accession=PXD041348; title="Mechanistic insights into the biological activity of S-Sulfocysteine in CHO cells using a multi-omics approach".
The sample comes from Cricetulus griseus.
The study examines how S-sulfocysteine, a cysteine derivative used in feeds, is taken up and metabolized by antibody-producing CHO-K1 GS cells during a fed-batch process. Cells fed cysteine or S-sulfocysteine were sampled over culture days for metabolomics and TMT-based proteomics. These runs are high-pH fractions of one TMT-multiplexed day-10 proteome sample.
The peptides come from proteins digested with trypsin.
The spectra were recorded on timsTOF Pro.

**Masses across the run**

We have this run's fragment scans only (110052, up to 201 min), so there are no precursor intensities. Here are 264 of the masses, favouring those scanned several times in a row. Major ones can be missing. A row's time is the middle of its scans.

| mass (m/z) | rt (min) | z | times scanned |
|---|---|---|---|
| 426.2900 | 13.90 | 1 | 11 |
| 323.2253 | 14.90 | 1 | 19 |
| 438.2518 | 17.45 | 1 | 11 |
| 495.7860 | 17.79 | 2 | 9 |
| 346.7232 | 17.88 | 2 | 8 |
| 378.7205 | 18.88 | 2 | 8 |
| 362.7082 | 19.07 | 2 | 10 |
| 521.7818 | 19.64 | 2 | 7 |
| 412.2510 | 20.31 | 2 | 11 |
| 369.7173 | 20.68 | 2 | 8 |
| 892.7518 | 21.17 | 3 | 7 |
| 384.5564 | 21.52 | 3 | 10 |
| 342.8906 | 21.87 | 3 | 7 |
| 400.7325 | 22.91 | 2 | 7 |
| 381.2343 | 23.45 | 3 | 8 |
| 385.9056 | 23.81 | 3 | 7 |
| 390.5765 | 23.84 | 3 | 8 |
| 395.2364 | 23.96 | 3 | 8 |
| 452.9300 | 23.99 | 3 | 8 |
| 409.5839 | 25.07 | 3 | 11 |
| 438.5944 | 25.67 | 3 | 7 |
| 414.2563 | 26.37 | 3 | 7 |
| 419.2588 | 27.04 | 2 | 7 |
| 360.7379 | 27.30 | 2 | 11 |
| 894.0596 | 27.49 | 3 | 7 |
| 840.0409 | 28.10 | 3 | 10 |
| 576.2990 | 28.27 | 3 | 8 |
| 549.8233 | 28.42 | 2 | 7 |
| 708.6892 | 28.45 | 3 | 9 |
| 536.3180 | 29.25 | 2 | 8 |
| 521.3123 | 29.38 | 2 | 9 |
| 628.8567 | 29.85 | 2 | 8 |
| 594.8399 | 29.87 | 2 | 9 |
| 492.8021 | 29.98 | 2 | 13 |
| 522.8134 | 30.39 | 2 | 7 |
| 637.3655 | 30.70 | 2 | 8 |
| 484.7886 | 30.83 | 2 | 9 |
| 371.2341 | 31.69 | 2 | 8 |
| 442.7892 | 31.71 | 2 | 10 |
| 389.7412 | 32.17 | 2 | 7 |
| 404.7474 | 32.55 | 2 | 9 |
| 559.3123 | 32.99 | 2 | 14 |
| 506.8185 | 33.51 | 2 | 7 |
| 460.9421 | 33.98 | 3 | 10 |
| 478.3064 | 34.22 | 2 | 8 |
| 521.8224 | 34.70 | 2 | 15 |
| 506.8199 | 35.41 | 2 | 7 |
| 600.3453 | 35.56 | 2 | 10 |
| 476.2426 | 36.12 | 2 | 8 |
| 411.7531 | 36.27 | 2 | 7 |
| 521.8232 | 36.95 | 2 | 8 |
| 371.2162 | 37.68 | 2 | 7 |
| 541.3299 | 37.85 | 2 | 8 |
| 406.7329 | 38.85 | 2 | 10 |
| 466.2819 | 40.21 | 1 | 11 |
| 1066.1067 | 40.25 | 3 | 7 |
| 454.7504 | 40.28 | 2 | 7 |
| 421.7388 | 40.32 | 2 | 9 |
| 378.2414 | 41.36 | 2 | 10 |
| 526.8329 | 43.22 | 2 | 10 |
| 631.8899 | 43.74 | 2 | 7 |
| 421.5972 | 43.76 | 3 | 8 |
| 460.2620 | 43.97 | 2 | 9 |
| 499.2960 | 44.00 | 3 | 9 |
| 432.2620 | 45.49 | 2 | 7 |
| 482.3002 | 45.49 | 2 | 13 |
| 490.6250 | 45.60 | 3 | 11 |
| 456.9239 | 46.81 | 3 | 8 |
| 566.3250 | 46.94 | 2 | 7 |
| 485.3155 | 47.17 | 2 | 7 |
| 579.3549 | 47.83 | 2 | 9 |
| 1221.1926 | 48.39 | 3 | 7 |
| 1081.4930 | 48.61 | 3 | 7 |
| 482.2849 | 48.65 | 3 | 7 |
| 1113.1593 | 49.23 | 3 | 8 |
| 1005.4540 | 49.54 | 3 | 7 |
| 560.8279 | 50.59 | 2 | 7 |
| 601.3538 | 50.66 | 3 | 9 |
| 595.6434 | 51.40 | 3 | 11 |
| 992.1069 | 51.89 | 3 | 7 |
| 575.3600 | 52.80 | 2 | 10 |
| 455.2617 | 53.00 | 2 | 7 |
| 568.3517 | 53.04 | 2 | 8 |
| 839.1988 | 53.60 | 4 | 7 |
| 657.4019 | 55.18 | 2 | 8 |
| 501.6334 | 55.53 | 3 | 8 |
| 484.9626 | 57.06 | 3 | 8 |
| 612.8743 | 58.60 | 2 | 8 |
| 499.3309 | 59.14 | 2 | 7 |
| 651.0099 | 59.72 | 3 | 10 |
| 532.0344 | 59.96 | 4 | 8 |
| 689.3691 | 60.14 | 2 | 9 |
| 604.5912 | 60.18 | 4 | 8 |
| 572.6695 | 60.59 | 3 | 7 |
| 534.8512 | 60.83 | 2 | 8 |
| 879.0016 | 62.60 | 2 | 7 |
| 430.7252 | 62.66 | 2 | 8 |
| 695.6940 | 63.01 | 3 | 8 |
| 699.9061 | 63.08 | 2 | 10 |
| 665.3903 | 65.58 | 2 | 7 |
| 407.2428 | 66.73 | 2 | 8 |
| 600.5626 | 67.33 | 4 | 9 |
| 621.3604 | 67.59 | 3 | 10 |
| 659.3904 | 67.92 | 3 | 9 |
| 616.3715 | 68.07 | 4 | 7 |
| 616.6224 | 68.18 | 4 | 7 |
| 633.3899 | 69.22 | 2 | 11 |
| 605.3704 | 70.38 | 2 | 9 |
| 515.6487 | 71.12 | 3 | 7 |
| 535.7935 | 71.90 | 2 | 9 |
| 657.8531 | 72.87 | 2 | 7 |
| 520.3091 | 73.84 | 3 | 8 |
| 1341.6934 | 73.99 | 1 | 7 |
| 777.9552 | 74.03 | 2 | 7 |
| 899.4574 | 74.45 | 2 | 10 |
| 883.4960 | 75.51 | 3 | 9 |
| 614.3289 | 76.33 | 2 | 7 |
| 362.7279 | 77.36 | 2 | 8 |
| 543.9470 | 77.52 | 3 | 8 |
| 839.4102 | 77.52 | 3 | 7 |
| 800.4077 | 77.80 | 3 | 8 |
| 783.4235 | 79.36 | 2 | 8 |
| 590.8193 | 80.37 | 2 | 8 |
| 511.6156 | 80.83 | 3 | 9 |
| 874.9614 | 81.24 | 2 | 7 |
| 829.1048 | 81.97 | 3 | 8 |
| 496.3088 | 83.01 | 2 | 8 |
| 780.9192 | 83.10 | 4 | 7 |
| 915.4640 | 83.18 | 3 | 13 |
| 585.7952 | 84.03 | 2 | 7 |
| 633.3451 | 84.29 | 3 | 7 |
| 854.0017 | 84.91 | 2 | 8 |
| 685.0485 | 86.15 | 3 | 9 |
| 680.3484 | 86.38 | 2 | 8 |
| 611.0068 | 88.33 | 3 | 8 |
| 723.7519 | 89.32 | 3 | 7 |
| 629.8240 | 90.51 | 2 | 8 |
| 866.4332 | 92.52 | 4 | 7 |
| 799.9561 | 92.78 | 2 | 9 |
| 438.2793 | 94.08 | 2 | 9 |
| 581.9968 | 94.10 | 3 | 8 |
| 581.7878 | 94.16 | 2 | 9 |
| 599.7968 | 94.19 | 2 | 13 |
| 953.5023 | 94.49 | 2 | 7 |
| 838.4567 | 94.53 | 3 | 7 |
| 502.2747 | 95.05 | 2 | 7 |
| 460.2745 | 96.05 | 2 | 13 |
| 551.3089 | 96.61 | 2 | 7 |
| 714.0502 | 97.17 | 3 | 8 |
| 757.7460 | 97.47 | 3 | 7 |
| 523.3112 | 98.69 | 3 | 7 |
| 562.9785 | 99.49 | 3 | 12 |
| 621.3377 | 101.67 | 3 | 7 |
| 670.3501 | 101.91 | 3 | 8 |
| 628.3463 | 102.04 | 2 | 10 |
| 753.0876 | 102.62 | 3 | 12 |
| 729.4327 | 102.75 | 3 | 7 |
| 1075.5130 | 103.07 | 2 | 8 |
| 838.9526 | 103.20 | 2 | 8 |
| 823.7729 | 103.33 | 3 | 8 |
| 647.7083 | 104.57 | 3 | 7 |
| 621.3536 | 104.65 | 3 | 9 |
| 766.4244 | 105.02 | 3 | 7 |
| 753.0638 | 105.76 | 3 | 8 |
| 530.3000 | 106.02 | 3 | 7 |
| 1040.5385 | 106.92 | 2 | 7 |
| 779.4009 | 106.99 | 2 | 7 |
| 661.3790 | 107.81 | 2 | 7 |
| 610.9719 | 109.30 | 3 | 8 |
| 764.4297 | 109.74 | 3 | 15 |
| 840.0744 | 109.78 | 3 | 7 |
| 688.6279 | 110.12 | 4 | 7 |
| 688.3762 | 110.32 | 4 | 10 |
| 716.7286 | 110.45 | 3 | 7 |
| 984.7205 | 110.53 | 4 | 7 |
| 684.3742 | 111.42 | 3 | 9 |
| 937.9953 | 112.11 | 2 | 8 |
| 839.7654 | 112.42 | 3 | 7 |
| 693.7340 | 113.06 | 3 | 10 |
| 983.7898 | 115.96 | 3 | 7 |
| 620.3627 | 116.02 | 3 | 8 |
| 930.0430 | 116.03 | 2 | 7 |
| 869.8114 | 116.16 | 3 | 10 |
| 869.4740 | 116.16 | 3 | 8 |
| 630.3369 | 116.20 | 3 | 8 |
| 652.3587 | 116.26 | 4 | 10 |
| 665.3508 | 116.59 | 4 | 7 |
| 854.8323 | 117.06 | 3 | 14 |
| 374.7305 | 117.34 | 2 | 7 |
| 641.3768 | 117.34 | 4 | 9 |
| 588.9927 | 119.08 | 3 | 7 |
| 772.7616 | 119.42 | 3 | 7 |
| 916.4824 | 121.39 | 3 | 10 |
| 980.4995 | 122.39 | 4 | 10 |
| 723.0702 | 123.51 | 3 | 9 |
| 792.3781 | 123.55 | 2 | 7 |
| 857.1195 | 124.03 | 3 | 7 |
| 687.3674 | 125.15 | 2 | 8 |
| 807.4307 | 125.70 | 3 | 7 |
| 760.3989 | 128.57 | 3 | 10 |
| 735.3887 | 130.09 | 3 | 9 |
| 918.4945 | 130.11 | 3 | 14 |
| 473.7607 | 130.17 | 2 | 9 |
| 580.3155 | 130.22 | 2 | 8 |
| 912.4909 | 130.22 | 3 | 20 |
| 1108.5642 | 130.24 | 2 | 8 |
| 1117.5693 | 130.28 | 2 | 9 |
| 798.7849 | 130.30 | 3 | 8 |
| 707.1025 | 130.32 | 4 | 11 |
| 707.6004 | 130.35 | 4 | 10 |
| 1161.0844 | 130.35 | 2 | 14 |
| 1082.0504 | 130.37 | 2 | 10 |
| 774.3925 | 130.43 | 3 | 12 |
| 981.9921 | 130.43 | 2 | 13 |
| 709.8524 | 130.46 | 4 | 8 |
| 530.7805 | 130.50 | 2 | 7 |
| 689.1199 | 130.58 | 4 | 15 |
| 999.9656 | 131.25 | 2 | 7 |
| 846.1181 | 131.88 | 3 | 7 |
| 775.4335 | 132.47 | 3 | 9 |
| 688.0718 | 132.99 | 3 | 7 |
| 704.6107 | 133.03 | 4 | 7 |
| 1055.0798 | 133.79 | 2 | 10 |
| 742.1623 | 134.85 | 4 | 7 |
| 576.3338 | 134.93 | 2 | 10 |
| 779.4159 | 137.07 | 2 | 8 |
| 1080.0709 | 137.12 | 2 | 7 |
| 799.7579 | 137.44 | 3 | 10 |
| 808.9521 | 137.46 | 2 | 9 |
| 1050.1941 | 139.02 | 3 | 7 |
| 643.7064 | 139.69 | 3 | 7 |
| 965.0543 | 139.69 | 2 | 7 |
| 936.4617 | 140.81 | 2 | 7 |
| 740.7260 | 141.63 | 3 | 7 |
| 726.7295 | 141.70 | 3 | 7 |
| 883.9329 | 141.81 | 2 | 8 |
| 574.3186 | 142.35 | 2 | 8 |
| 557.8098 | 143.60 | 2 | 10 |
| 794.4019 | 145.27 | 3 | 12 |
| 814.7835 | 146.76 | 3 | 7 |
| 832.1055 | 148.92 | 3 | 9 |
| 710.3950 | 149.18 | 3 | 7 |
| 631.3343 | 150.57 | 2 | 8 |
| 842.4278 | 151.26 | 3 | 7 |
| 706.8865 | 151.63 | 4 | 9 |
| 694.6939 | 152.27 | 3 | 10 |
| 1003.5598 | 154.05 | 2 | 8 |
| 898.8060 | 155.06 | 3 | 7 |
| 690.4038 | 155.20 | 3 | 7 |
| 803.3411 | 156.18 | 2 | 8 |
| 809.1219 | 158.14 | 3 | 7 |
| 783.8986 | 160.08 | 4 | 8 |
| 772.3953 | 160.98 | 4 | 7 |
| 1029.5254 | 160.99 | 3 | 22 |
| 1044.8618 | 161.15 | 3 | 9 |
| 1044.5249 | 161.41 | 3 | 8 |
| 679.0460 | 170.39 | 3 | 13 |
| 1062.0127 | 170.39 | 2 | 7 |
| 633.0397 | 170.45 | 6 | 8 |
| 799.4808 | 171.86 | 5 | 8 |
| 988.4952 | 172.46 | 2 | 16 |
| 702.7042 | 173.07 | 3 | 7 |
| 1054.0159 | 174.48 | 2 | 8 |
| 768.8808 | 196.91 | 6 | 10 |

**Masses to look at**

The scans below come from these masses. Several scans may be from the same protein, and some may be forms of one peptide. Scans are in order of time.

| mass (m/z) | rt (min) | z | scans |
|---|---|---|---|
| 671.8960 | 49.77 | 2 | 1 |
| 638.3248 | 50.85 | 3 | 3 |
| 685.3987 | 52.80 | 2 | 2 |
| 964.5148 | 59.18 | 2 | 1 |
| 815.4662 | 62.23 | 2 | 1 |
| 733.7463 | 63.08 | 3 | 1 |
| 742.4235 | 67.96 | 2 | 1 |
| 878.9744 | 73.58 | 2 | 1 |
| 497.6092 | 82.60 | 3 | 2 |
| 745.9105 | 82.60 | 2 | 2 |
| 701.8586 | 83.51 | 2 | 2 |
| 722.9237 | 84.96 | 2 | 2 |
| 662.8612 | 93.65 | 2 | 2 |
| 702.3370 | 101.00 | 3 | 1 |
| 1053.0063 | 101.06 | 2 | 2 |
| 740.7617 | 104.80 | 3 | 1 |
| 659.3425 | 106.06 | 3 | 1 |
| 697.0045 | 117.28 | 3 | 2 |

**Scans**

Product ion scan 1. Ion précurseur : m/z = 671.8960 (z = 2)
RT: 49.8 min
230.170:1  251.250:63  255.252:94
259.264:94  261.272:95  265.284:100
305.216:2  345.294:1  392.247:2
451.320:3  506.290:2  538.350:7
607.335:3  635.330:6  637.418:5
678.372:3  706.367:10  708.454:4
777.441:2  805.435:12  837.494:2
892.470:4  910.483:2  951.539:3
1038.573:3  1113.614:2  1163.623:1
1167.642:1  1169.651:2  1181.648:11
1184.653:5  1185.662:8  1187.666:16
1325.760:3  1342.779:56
Ion assignments: p at 1342.779; b5 at 805.435; b4 at 706.367; y2 at 538.350; b3 at 635.330; y3 at 637.418; y4 at 708.454; b6 at 892.470; y1 at 451.320; y6 at 951.539; a3 at 607.335; a4 at 678.372; b1 at 392.247; a5 at 777.441; b2 at 506.290; y5 at 837.494; whole tag at 305.216
Candidates, best first:
1) (+304.21)-SNEAVSK(+304.21) (probable, 90%)
Protein: 2-hydroxyacyl-CoA lyase 1 (Hacl1, A0A9J7F2L4)

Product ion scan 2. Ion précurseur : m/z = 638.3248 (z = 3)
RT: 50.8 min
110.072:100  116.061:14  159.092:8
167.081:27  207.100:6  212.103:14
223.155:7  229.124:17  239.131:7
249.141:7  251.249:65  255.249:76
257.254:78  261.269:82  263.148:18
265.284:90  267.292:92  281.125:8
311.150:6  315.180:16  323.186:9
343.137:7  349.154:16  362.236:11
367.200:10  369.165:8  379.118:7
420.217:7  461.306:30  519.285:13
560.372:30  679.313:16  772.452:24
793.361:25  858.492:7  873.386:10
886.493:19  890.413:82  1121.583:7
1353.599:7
Ion assignments: imm H at 110.072; y8 at 890.413; b2 at 461.306; b3 at 560.372; y7 at 793.361; b5 at 772.452; b6 at 886.493; y6 at 679.313; y3-H2O at 315.180; y5 at 519.285; b1 at 362.236; y8-NH3 at 873.386; y12 at 1353.599; y4 at 420.217
Candidates, best first:
1) (+304.21)-GVVPDNHPNC(+57.02)VSSAR (confident, 99%)
Protein: 2-hydroxyacyl-CoA lyase 1 (Hacl1, A0A9J7F2L4)

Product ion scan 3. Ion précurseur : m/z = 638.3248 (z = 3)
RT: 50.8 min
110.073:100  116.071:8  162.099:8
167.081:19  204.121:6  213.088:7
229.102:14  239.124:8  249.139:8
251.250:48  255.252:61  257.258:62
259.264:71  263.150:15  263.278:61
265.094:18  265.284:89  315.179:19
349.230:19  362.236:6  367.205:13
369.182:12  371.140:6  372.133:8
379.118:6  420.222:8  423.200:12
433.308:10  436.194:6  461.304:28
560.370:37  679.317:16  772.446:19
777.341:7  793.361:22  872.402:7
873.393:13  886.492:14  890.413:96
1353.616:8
Same precursor as scan 2 and at about the same time. The peaks in common include scan 2's b2, b3, b5, b6, y4, y6, y7 and y8.
Ion assignments: imm H at 110.073; y8 at 890.413; b3 at 560.370; b2 at 461.304; y7 at 793.361; b5 at 772.446; y3-H2O at 315.179; y6 at 679.317; b6 at 886.492; y8-NH3 at 873.393; a2 at 433.308; y4 at 420.222; internal PNC(+57.02) at 372.133; internal PD at 213.088; y8-H2O at 872.402; b1 at 362.236
Candidates, best first:
1) (+304.21)-GVVPDNHPNC(+57.02)VSSAR (confident, 99%)
Protein: 2-hydroxyacyl-CoA lyase 1 (Hacl1, A0A9J7F2L4)

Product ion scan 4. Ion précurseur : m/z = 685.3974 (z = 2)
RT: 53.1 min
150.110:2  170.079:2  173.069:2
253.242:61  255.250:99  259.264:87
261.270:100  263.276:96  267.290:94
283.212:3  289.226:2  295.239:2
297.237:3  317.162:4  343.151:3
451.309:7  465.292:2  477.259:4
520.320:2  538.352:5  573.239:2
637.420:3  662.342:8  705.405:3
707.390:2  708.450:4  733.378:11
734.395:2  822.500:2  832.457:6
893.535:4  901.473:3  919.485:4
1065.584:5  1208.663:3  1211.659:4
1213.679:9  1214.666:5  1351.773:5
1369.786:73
Ion assignments: p at 1369.786; b5 at 733.378; b4 at 662.342; b6 at 832.457; y2 at 538.352; b2 at 477.259; y4 at 708.450; y6 at 893.535; b7 at 919.485; y3 at 637.420; b7-H2O at 901.473; y5 at 822.500
Candidates, best first:
1) (+304.21)-GDANAVSK(+304.21) (probable, 90%)
Protein: 2-hydroxyacyl-CoA lyase 1 (Hacl1, A0A9J7F2L4)

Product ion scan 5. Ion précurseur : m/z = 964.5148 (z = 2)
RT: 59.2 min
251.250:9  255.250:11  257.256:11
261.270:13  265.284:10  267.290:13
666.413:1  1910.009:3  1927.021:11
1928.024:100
Ion assignments: p at 1928.024; y4 at 666.413
Candidates, best first:
1) (+304.21)-PGSGSSEEQVSGAK(+304.21) (possible, 60%)
Protein: 2-hydroxyacyl-CoA lyase 1 (Hacl1, A0A9J7F2L4), if the peptide is right

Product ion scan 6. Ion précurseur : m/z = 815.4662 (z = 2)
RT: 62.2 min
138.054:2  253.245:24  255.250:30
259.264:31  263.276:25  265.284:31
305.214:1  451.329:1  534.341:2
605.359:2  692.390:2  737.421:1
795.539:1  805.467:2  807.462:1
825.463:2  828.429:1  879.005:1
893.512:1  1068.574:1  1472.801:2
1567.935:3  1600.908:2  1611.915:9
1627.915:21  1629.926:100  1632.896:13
Ion assignments: p at 1629.926; y5 at 825.463; b4 at 692.390; b3 at 605.359; b5 at 805.467; whole tag at 305.214; y5-H2O at 807.462
Candidates, best first:
1) (+304.21)-TQASISGETK(+304.21) (probable, 90%)
Protein: Mixed lineage kinase domain-like (Mlkl, G3I373)

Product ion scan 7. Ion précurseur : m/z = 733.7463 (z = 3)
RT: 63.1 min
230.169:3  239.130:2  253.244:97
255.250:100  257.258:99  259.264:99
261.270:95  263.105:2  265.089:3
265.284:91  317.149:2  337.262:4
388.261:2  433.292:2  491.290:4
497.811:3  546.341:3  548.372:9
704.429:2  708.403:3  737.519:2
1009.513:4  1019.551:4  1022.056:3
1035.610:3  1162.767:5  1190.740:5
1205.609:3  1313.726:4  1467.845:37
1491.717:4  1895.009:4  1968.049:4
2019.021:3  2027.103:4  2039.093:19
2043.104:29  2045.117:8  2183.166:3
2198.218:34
Ion assignments: y2 at 548.372; b5 at 1190.740; b4 2+ at 546.341; y3 at 708.403; b3 2+ at 497.811; y8 at 1205.609; b1 at 737.519; b2 2+ at 433.292
Candidates, best first:
1) (+304.21)-K(+304.21)QEPVGEDC(+57.02)PK(+304.21) (probable, 90%)
Protein: Mixed lineage kinase domain-like (Mlkl, G3I373)

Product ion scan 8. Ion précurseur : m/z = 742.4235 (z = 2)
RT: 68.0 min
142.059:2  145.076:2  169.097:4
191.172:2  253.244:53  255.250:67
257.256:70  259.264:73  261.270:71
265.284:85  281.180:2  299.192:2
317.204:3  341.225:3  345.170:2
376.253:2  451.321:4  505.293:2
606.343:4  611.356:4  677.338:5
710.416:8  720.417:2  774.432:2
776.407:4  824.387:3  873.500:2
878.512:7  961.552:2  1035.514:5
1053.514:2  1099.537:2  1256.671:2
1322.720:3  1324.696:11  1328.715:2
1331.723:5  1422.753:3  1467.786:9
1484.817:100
Ion assignments: y3 at 710.416; y5 at 878.512; y1 at 451.321; b3 at 606.343; y2 at 611.356; b5 at 774.432; b2 at 505.293; b1 at 376.253; b6 at 873.500; y6-H2O at 961.552
Candidates, best first:
1) (+304.21)-AETPAVC(+57.02)K(+304.21) (likely, 80%)
Protein: 2-hydroxyacyl-CoA lyase 1 (Hacl1, A0A9J7F2L4), if the peptide is right

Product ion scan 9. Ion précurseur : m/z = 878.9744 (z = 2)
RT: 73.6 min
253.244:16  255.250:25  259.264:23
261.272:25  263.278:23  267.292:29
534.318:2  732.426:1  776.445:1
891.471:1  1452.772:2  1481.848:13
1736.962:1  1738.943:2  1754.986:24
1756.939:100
Ion assignments: p at 1756.939; b8 at 1481.848; b2 at 534.318; b4 at 776.445; b5 at 891.471; b8-H2O 2+ at 732.426
Candidates, best first:
1) (+304.21)-QTLEDASK(+304.21)PC(+57.02) (probable, 85%)
Protein: 2-hydroxyacyl-CoA lyase 1 (Hacl1, A0A9J7F2L4)

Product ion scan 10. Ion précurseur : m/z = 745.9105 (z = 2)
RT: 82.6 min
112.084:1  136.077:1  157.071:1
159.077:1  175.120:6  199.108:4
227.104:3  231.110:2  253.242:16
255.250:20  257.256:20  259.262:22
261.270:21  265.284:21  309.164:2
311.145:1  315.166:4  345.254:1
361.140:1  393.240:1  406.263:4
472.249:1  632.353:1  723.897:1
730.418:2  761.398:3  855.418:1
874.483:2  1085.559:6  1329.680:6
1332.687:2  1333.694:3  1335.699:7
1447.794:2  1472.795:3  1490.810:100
Ion assignments: p at 1490.810; y1 at 175.120; y9 at 1085.559; b1 at 406.263; b4 at 761.398; y6 at 730.418; b5 at 874.483; y4-NH3 at 472.249; b3 at 632.353
Candidates, best first:
1) (+304.21)-TPEELQNSLR (probable, 90%)
Protein: 2-hydroxyacyl-CoA lyase 1 (Hacl1, A0A9J7F2L4)

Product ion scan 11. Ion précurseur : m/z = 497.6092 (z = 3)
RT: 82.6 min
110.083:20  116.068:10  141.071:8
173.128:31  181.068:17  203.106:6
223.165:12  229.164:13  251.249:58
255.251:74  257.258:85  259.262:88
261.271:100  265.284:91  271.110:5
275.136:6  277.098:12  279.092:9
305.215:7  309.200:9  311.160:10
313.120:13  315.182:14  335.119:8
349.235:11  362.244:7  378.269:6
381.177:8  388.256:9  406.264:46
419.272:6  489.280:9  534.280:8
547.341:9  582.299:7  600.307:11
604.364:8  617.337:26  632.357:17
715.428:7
Ion assignments: b1 at 406.264; y5 at 617.337; b3 at 632.357; y5-NH3 at 600.307; y4 at 489.280; a3 at 604.364; y9-H2O 2+ at 534.280; whole tag at 305.215; a1 at 378.269
Candidates, best first:
1) (+304.21)-TPEELQNSLR (probable, 90%)
Protein: 2-hydroxyacyl-CoA lyase 1 (Hacl1, A0A9J7F2L4)

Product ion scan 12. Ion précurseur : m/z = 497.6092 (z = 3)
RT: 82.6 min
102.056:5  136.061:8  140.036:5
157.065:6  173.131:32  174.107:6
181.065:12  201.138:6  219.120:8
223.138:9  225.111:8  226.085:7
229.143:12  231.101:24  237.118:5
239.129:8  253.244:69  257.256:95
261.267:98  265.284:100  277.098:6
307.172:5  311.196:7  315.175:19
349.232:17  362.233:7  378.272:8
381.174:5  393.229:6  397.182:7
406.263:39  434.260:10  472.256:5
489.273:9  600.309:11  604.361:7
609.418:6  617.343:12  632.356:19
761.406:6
Same precursor as scan 11 and at about the same time. Recurring here: that scan's b1, b3, y4 and y5.
Ion assignments: b1 at 406.263; b3 at 632.356; y5 at 617.343; y5-NH3 at 600.309; y4 at 489.273; a1 at 378.272; a3 at 604.361; b4 at 761.406; imm E at 102.056; y4-NH3 at 472.256
Candidates, best first:
1) (+304.21)-TPEELQNSLR (confident, 99%)
Protein: 2-hydroxyacyl-CoA lyase 1 (Hacl1, A0A9J7F2L4)

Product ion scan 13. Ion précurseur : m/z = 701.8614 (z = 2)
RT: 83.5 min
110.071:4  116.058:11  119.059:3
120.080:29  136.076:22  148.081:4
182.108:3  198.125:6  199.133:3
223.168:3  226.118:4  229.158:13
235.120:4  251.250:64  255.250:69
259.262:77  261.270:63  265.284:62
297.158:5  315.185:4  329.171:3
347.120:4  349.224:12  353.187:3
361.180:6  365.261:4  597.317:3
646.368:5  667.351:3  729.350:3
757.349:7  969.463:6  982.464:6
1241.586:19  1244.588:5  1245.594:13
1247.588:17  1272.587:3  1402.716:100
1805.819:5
Ion assignments: p at 1402.716; imm F at 120.080; imm Y at 136.076; b3 at 757.349; b5 at 982.464; y7 at 969.463; y5 at 646.368; a3 at 729.350; b2 at 597.317
Candidates, best first:
1) (+304.21)-EYC(+57.02)PQVFR (probable, 90%)
Protein: Phosphatidylinositol 5-phosphate 4-kinase type-2 gamma (Pip4k2c, A0A3L7IHK6)

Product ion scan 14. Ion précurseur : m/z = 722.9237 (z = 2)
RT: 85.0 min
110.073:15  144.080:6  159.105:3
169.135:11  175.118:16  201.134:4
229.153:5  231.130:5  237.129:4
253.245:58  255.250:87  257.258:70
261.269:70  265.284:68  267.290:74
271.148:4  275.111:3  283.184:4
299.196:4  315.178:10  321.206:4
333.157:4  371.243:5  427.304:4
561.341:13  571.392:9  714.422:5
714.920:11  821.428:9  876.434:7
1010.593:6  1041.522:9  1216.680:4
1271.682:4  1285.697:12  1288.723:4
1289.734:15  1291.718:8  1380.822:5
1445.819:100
Ion assignments: y1 at 175.118; b2 at 561.341; y3 at 371.243; p-NH3 2+ at 714.422
Candidates, best first:
1) (+304.21)-QQLLSAEPVR (probable, 90%)
Protein: UBX domain-containing protein 6 (Ubxn6, G3HCG0)

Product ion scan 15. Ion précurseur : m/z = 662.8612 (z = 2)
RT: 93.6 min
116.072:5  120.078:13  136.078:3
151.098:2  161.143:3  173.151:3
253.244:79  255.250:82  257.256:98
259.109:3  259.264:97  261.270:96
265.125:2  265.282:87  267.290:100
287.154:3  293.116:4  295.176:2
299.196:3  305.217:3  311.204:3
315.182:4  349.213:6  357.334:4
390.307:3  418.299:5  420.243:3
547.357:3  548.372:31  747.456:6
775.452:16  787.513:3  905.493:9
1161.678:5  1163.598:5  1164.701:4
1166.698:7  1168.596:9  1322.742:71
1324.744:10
Ion assignments: imm F at 120.078; y7 at 905.493; whole tag at 305.217; b1 at 420.243
Candidates, best first:
1) (+304.21)-DIFNNEIR (possible, 60%)
Protein: Mixed lineage kinase domain-like (Mlkl, G3I373), if the peptide is right

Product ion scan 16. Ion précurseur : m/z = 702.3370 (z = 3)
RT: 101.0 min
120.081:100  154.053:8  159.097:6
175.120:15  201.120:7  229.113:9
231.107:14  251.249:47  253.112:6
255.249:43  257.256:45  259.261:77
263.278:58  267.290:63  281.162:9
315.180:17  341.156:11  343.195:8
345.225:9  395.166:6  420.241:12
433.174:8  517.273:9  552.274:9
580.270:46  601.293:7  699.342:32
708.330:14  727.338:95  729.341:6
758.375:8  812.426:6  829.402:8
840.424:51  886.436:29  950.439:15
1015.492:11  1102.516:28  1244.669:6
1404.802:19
Ion assignments: imm F at 120.081; b3 at 727.338; b4 at 840.424; b2 at 580.270; a3 at 699.342; y9-CH4SO at 886.436; y11-CH4SO at 1102.516; y9 at 950.439; y1 at 175.120; y6 at 708.330; b1 at 420.241; a2 at 552.274; y3 at 345.225; internal M(+15.99)DIG at 433.174; y7-CH4SO at 758.375; a4 at 812.426
Candidates, best first:
1) (+304.21)-DC(+57.02)FIVSEGANTM(+15.99)DIGR (confident, 99%)
Protein: 2-hydroxyacyl-CoA lyase 1 (Hacl1, A0A9J7F2L4)

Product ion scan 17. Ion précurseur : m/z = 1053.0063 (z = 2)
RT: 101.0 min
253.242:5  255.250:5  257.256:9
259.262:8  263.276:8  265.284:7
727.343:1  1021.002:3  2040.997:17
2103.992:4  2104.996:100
Ion assignments: p at 2104.996; p-CH4SO 2+ at 1021.002; b3 at 727.343
Candidates, best first:
1) (+304.21)-DC(+57.02)FIVSEGANTM(+15.99)DIGR (possible, 60%)
Protein: 2-hydroxyacyl-CoA lyase 1 (Hacl1, A0A9J7F2L4), if the peptide is right

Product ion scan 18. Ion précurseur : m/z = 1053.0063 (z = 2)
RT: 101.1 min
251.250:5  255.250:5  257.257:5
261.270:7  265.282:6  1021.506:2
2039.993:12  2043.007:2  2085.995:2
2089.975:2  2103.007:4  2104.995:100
Ion assignments: p at 2104.995
Candidates, best first:
1) (+304.21)-DC(+57.02)FIVSEGANTM(+15.99)DIGR (possible, 60%)
Protein: 2-hydroxyacyl-CoA lyase 1 (Hacl1, A0A9J7F2L4), if the peptide is right

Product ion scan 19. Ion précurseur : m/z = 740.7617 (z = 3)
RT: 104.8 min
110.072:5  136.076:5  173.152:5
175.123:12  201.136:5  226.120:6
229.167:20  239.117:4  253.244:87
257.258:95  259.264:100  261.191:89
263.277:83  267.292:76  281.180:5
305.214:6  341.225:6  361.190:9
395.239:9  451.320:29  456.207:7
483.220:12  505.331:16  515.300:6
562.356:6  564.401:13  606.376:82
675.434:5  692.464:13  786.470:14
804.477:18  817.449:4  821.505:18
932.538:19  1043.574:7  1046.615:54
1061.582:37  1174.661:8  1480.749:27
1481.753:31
Ion assignments: b3 at 606.376; y6 at 1046.615; b7 at 1061.582; y1 at 451.320; b6 at 932.538; b5 at 804.477; y4 at 821.505; b2 at 505.331; b5-H2O at 786.470; y2 at 564.401; y3 at 692.464; internal PQEQ at 483.220; b8 at 1174.661; b7-H2O at 1043.574; internal PTQE at 456.207; whole tag at 305.214; y6-NH3 2+ at 515.300; y3-NH3 at 675.434
Candidates, best first:
1) (+304.21)-SLTPTQEIPQEQIK(+304.21) (confident, 99%)
Protein: Mixed lineage kinase domain-like (Mlkl, G3I373)

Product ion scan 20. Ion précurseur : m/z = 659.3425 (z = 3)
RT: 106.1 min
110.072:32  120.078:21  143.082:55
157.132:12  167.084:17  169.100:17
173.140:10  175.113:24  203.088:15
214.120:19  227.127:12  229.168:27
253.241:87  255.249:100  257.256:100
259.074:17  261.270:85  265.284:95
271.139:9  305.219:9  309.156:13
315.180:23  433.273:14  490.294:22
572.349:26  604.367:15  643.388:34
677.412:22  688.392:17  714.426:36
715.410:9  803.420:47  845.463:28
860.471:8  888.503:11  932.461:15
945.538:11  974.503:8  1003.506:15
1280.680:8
Ion assignments: b5 at 803.420; y8 at 714.426; y7 at 643.388; y9 at 845.463; y6 at 572.349; b2 at 490.294; internal AAA at 214.120; b4 at 688.392; b6 at 932.461; b7 at 1003.506; b1 at 433.273
Candidates, best first:
1) (+304.21)-QGPTDEAQMAAAAALAR (confident, 99%)
Protein: UBX domain-containing protein 6 (Ubxn6, G3HCG0)

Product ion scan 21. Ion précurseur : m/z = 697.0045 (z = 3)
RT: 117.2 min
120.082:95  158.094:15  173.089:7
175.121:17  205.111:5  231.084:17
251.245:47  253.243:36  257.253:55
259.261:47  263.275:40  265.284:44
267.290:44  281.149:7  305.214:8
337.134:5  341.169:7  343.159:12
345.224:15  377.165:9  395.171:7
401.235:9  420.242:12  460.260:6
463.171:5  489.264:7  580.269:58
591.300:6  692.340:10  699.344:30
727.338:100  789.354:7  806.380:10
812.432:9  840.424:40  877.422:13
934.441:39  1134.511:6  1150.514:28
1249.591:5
Against scan 16, this peptide measures about 16.00 Da lighter. Shared peaks include scan 16's b1, b2, b3, b4, y1 and y3. Moved by the same mass: that scan's y6 to 692.340, y9 to 934.441.
Ion assignments: b3 at 727.338; imm F at 120.082; b2 at 580.269; b4 at 840.424; y9 at 934.441; a3 at 699.344; y11 at 1150.514; y1 at 175.121; y1-NH3 at 158.094; y3 at 345.224; y8 at 877.422; b1 at 420.242; y6 at 692.340; y7 at 806.380; a4 at 812.432; whole tag at 305.214; y7-NH3 at 789.354; y4 at 460.260; y5 at 591.300; y12 at 1249.591
Candidates, best first:
1) (+304.21)-DC(+57.02)FIVSEGANTMDIGR (confident, 99%)
Protein: 2-hydroxyacyl-CoA lyase 1 (Hacl1, A0A9J7F2L4)

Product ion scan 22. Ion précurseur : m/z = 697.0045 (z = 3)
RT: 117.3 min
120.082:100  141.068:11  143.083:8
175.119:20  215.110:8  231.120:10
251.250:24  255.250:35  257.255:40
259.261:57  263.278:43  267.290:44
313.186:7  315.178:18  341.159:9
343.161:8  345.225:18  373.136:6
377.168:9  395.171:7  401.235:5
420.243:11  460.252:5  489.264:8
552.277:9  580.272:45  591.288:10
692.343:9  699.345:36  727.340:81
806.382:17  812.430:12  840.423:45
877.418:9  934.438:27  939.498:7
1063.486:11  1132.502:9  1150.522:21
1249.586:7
The same precursor as scan 21 and at about the same time. Shared peaks include scan 21's y4, y5, y6, y7, y8, y9, y11 and y12.
Ion assignments: imm F at 120.082; b3 at 727.340; b2 at 580.272; b4 at 840.423; a3 at 699.345; y9 at 934.438; y11 at 1150.522; y1 at 175.119; y3 at 345.225; y7 at 806.382; a4 at 812.430; b1 at 420.243; y10 at 1063.486; y5 at 591.288; y6 at 692.343; a2 at 552.277; y11-H2O at 1132.502; y8 at 877.418; y2-NH3 at 215.110; b5 at 939.498; y12 at 1249.586; y4 at 460.252
Candidates, best first:
1) (+304.21)-DC(+57.02)FIVSEGANTMDIGR (confident, 99%)
Protein: 2-hydroxyacyl-CoA lyase 1 (Hacl1, A0A9J7F2L4)

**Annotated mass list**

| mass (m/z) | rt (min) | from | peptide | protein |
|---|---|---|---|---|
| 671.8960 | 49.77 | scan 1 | (+304.21)-SNEAVSK(+304.21) | Hacl1 |
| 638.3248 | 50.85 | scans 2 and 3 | (+304.21)-GVVPDNHPNC(+57.02)VSSAR | Hacl1 |
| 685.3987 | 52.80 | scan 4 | (+304.21)-GDANAVSK(+304.21) | Hacl1 |
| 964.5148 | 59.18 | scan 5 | (+304.21)-PGSGSSEEQVSGAK(+304.21) (uncertain) | Hacl1, if the peptide is right |
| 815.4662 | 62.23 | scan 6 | (+304.21)-TQASISGETK(+304.21) | Mlkl |
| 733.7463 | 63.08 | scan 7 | (+304.21)-K(+304.21)QEPVGEDC(+57.02)PK(+304.21) | Mlkl |
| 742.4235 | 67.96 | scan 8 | (+304.21)-AETPAVC(+57.02)K(+304.21) (uncertain) | Hacl1, if the peptide is right |
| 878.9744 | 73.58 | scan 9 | (+304.21)-QTLEDASK(+304.21)PC(+57.02) | Hacl1 |
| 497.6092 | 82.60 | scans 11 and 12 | (+304.21)-TPEELQNSLR | Hacl1 |
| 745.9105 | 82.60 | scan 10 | (+304.21)-TPEELQNSLR | Hacl1 |
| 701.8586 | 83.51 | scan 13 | (+304.21)-EYC(+57.02)PQVFR | Pip4k2c |
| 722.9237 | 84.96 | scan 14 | (+304.21)-QQLLSAEPVR | Ubxn6 |
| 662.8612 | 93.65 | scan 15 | (+304.21)-DIFNNEIR (uncertain) | Mlkl, if the peptide is right |
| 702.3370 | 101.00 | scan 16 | (+304.21)-DC(+57.02)FIVSEGANTM(+15.99)DIGR | Hacl1 |
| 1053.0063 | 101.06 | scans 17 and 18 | (+304.21)-DC(+57.02)FIVSEGANTM(+15.99)DIGR (uncertain) | Hacl1, if the peptide is right |
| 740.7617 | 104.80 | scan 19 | (+304.21)-SLTPTQEIPQEQIK(+304.21) | Mlkl |
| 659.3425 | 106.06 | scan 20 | (+304.21)-QGPTDEAQMAAAAALAR | Ubxn6 |
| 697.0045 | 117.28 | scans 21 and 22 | (+304.21)-DC(+57.02)FIVSEGANTMDIGR | Hacl1 |

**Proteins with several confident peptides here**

- Scans 1, 2, 3, 4, 9, 10, 11, 12, 16, 21 and 22: 6 peptides of 2-hydroxyacyl-CoA lyase 1 (Hacl1, A0A9J7F2L4). These scans cover residues 249-263, 320-327, 356-362, 388-403 and 531-550 of its 606 residues. Scans 5, 8, 17 and 18 may belong here too.
- Scans 6, 7 and 19: 3 peptides of Mixed lineage kinase domain-like (Mlkl, G3I373). These scans cover residues 170-183, 343-352 and 417-427 of its 484 residues. Scan 15 may belong here too.
- Scans 14 and 20: 2 peptides of UBX domain-containing protein 6 (Ubxn6, G3HCG0). These scans cover residues 46-62 and 258-267 of its 442 residues.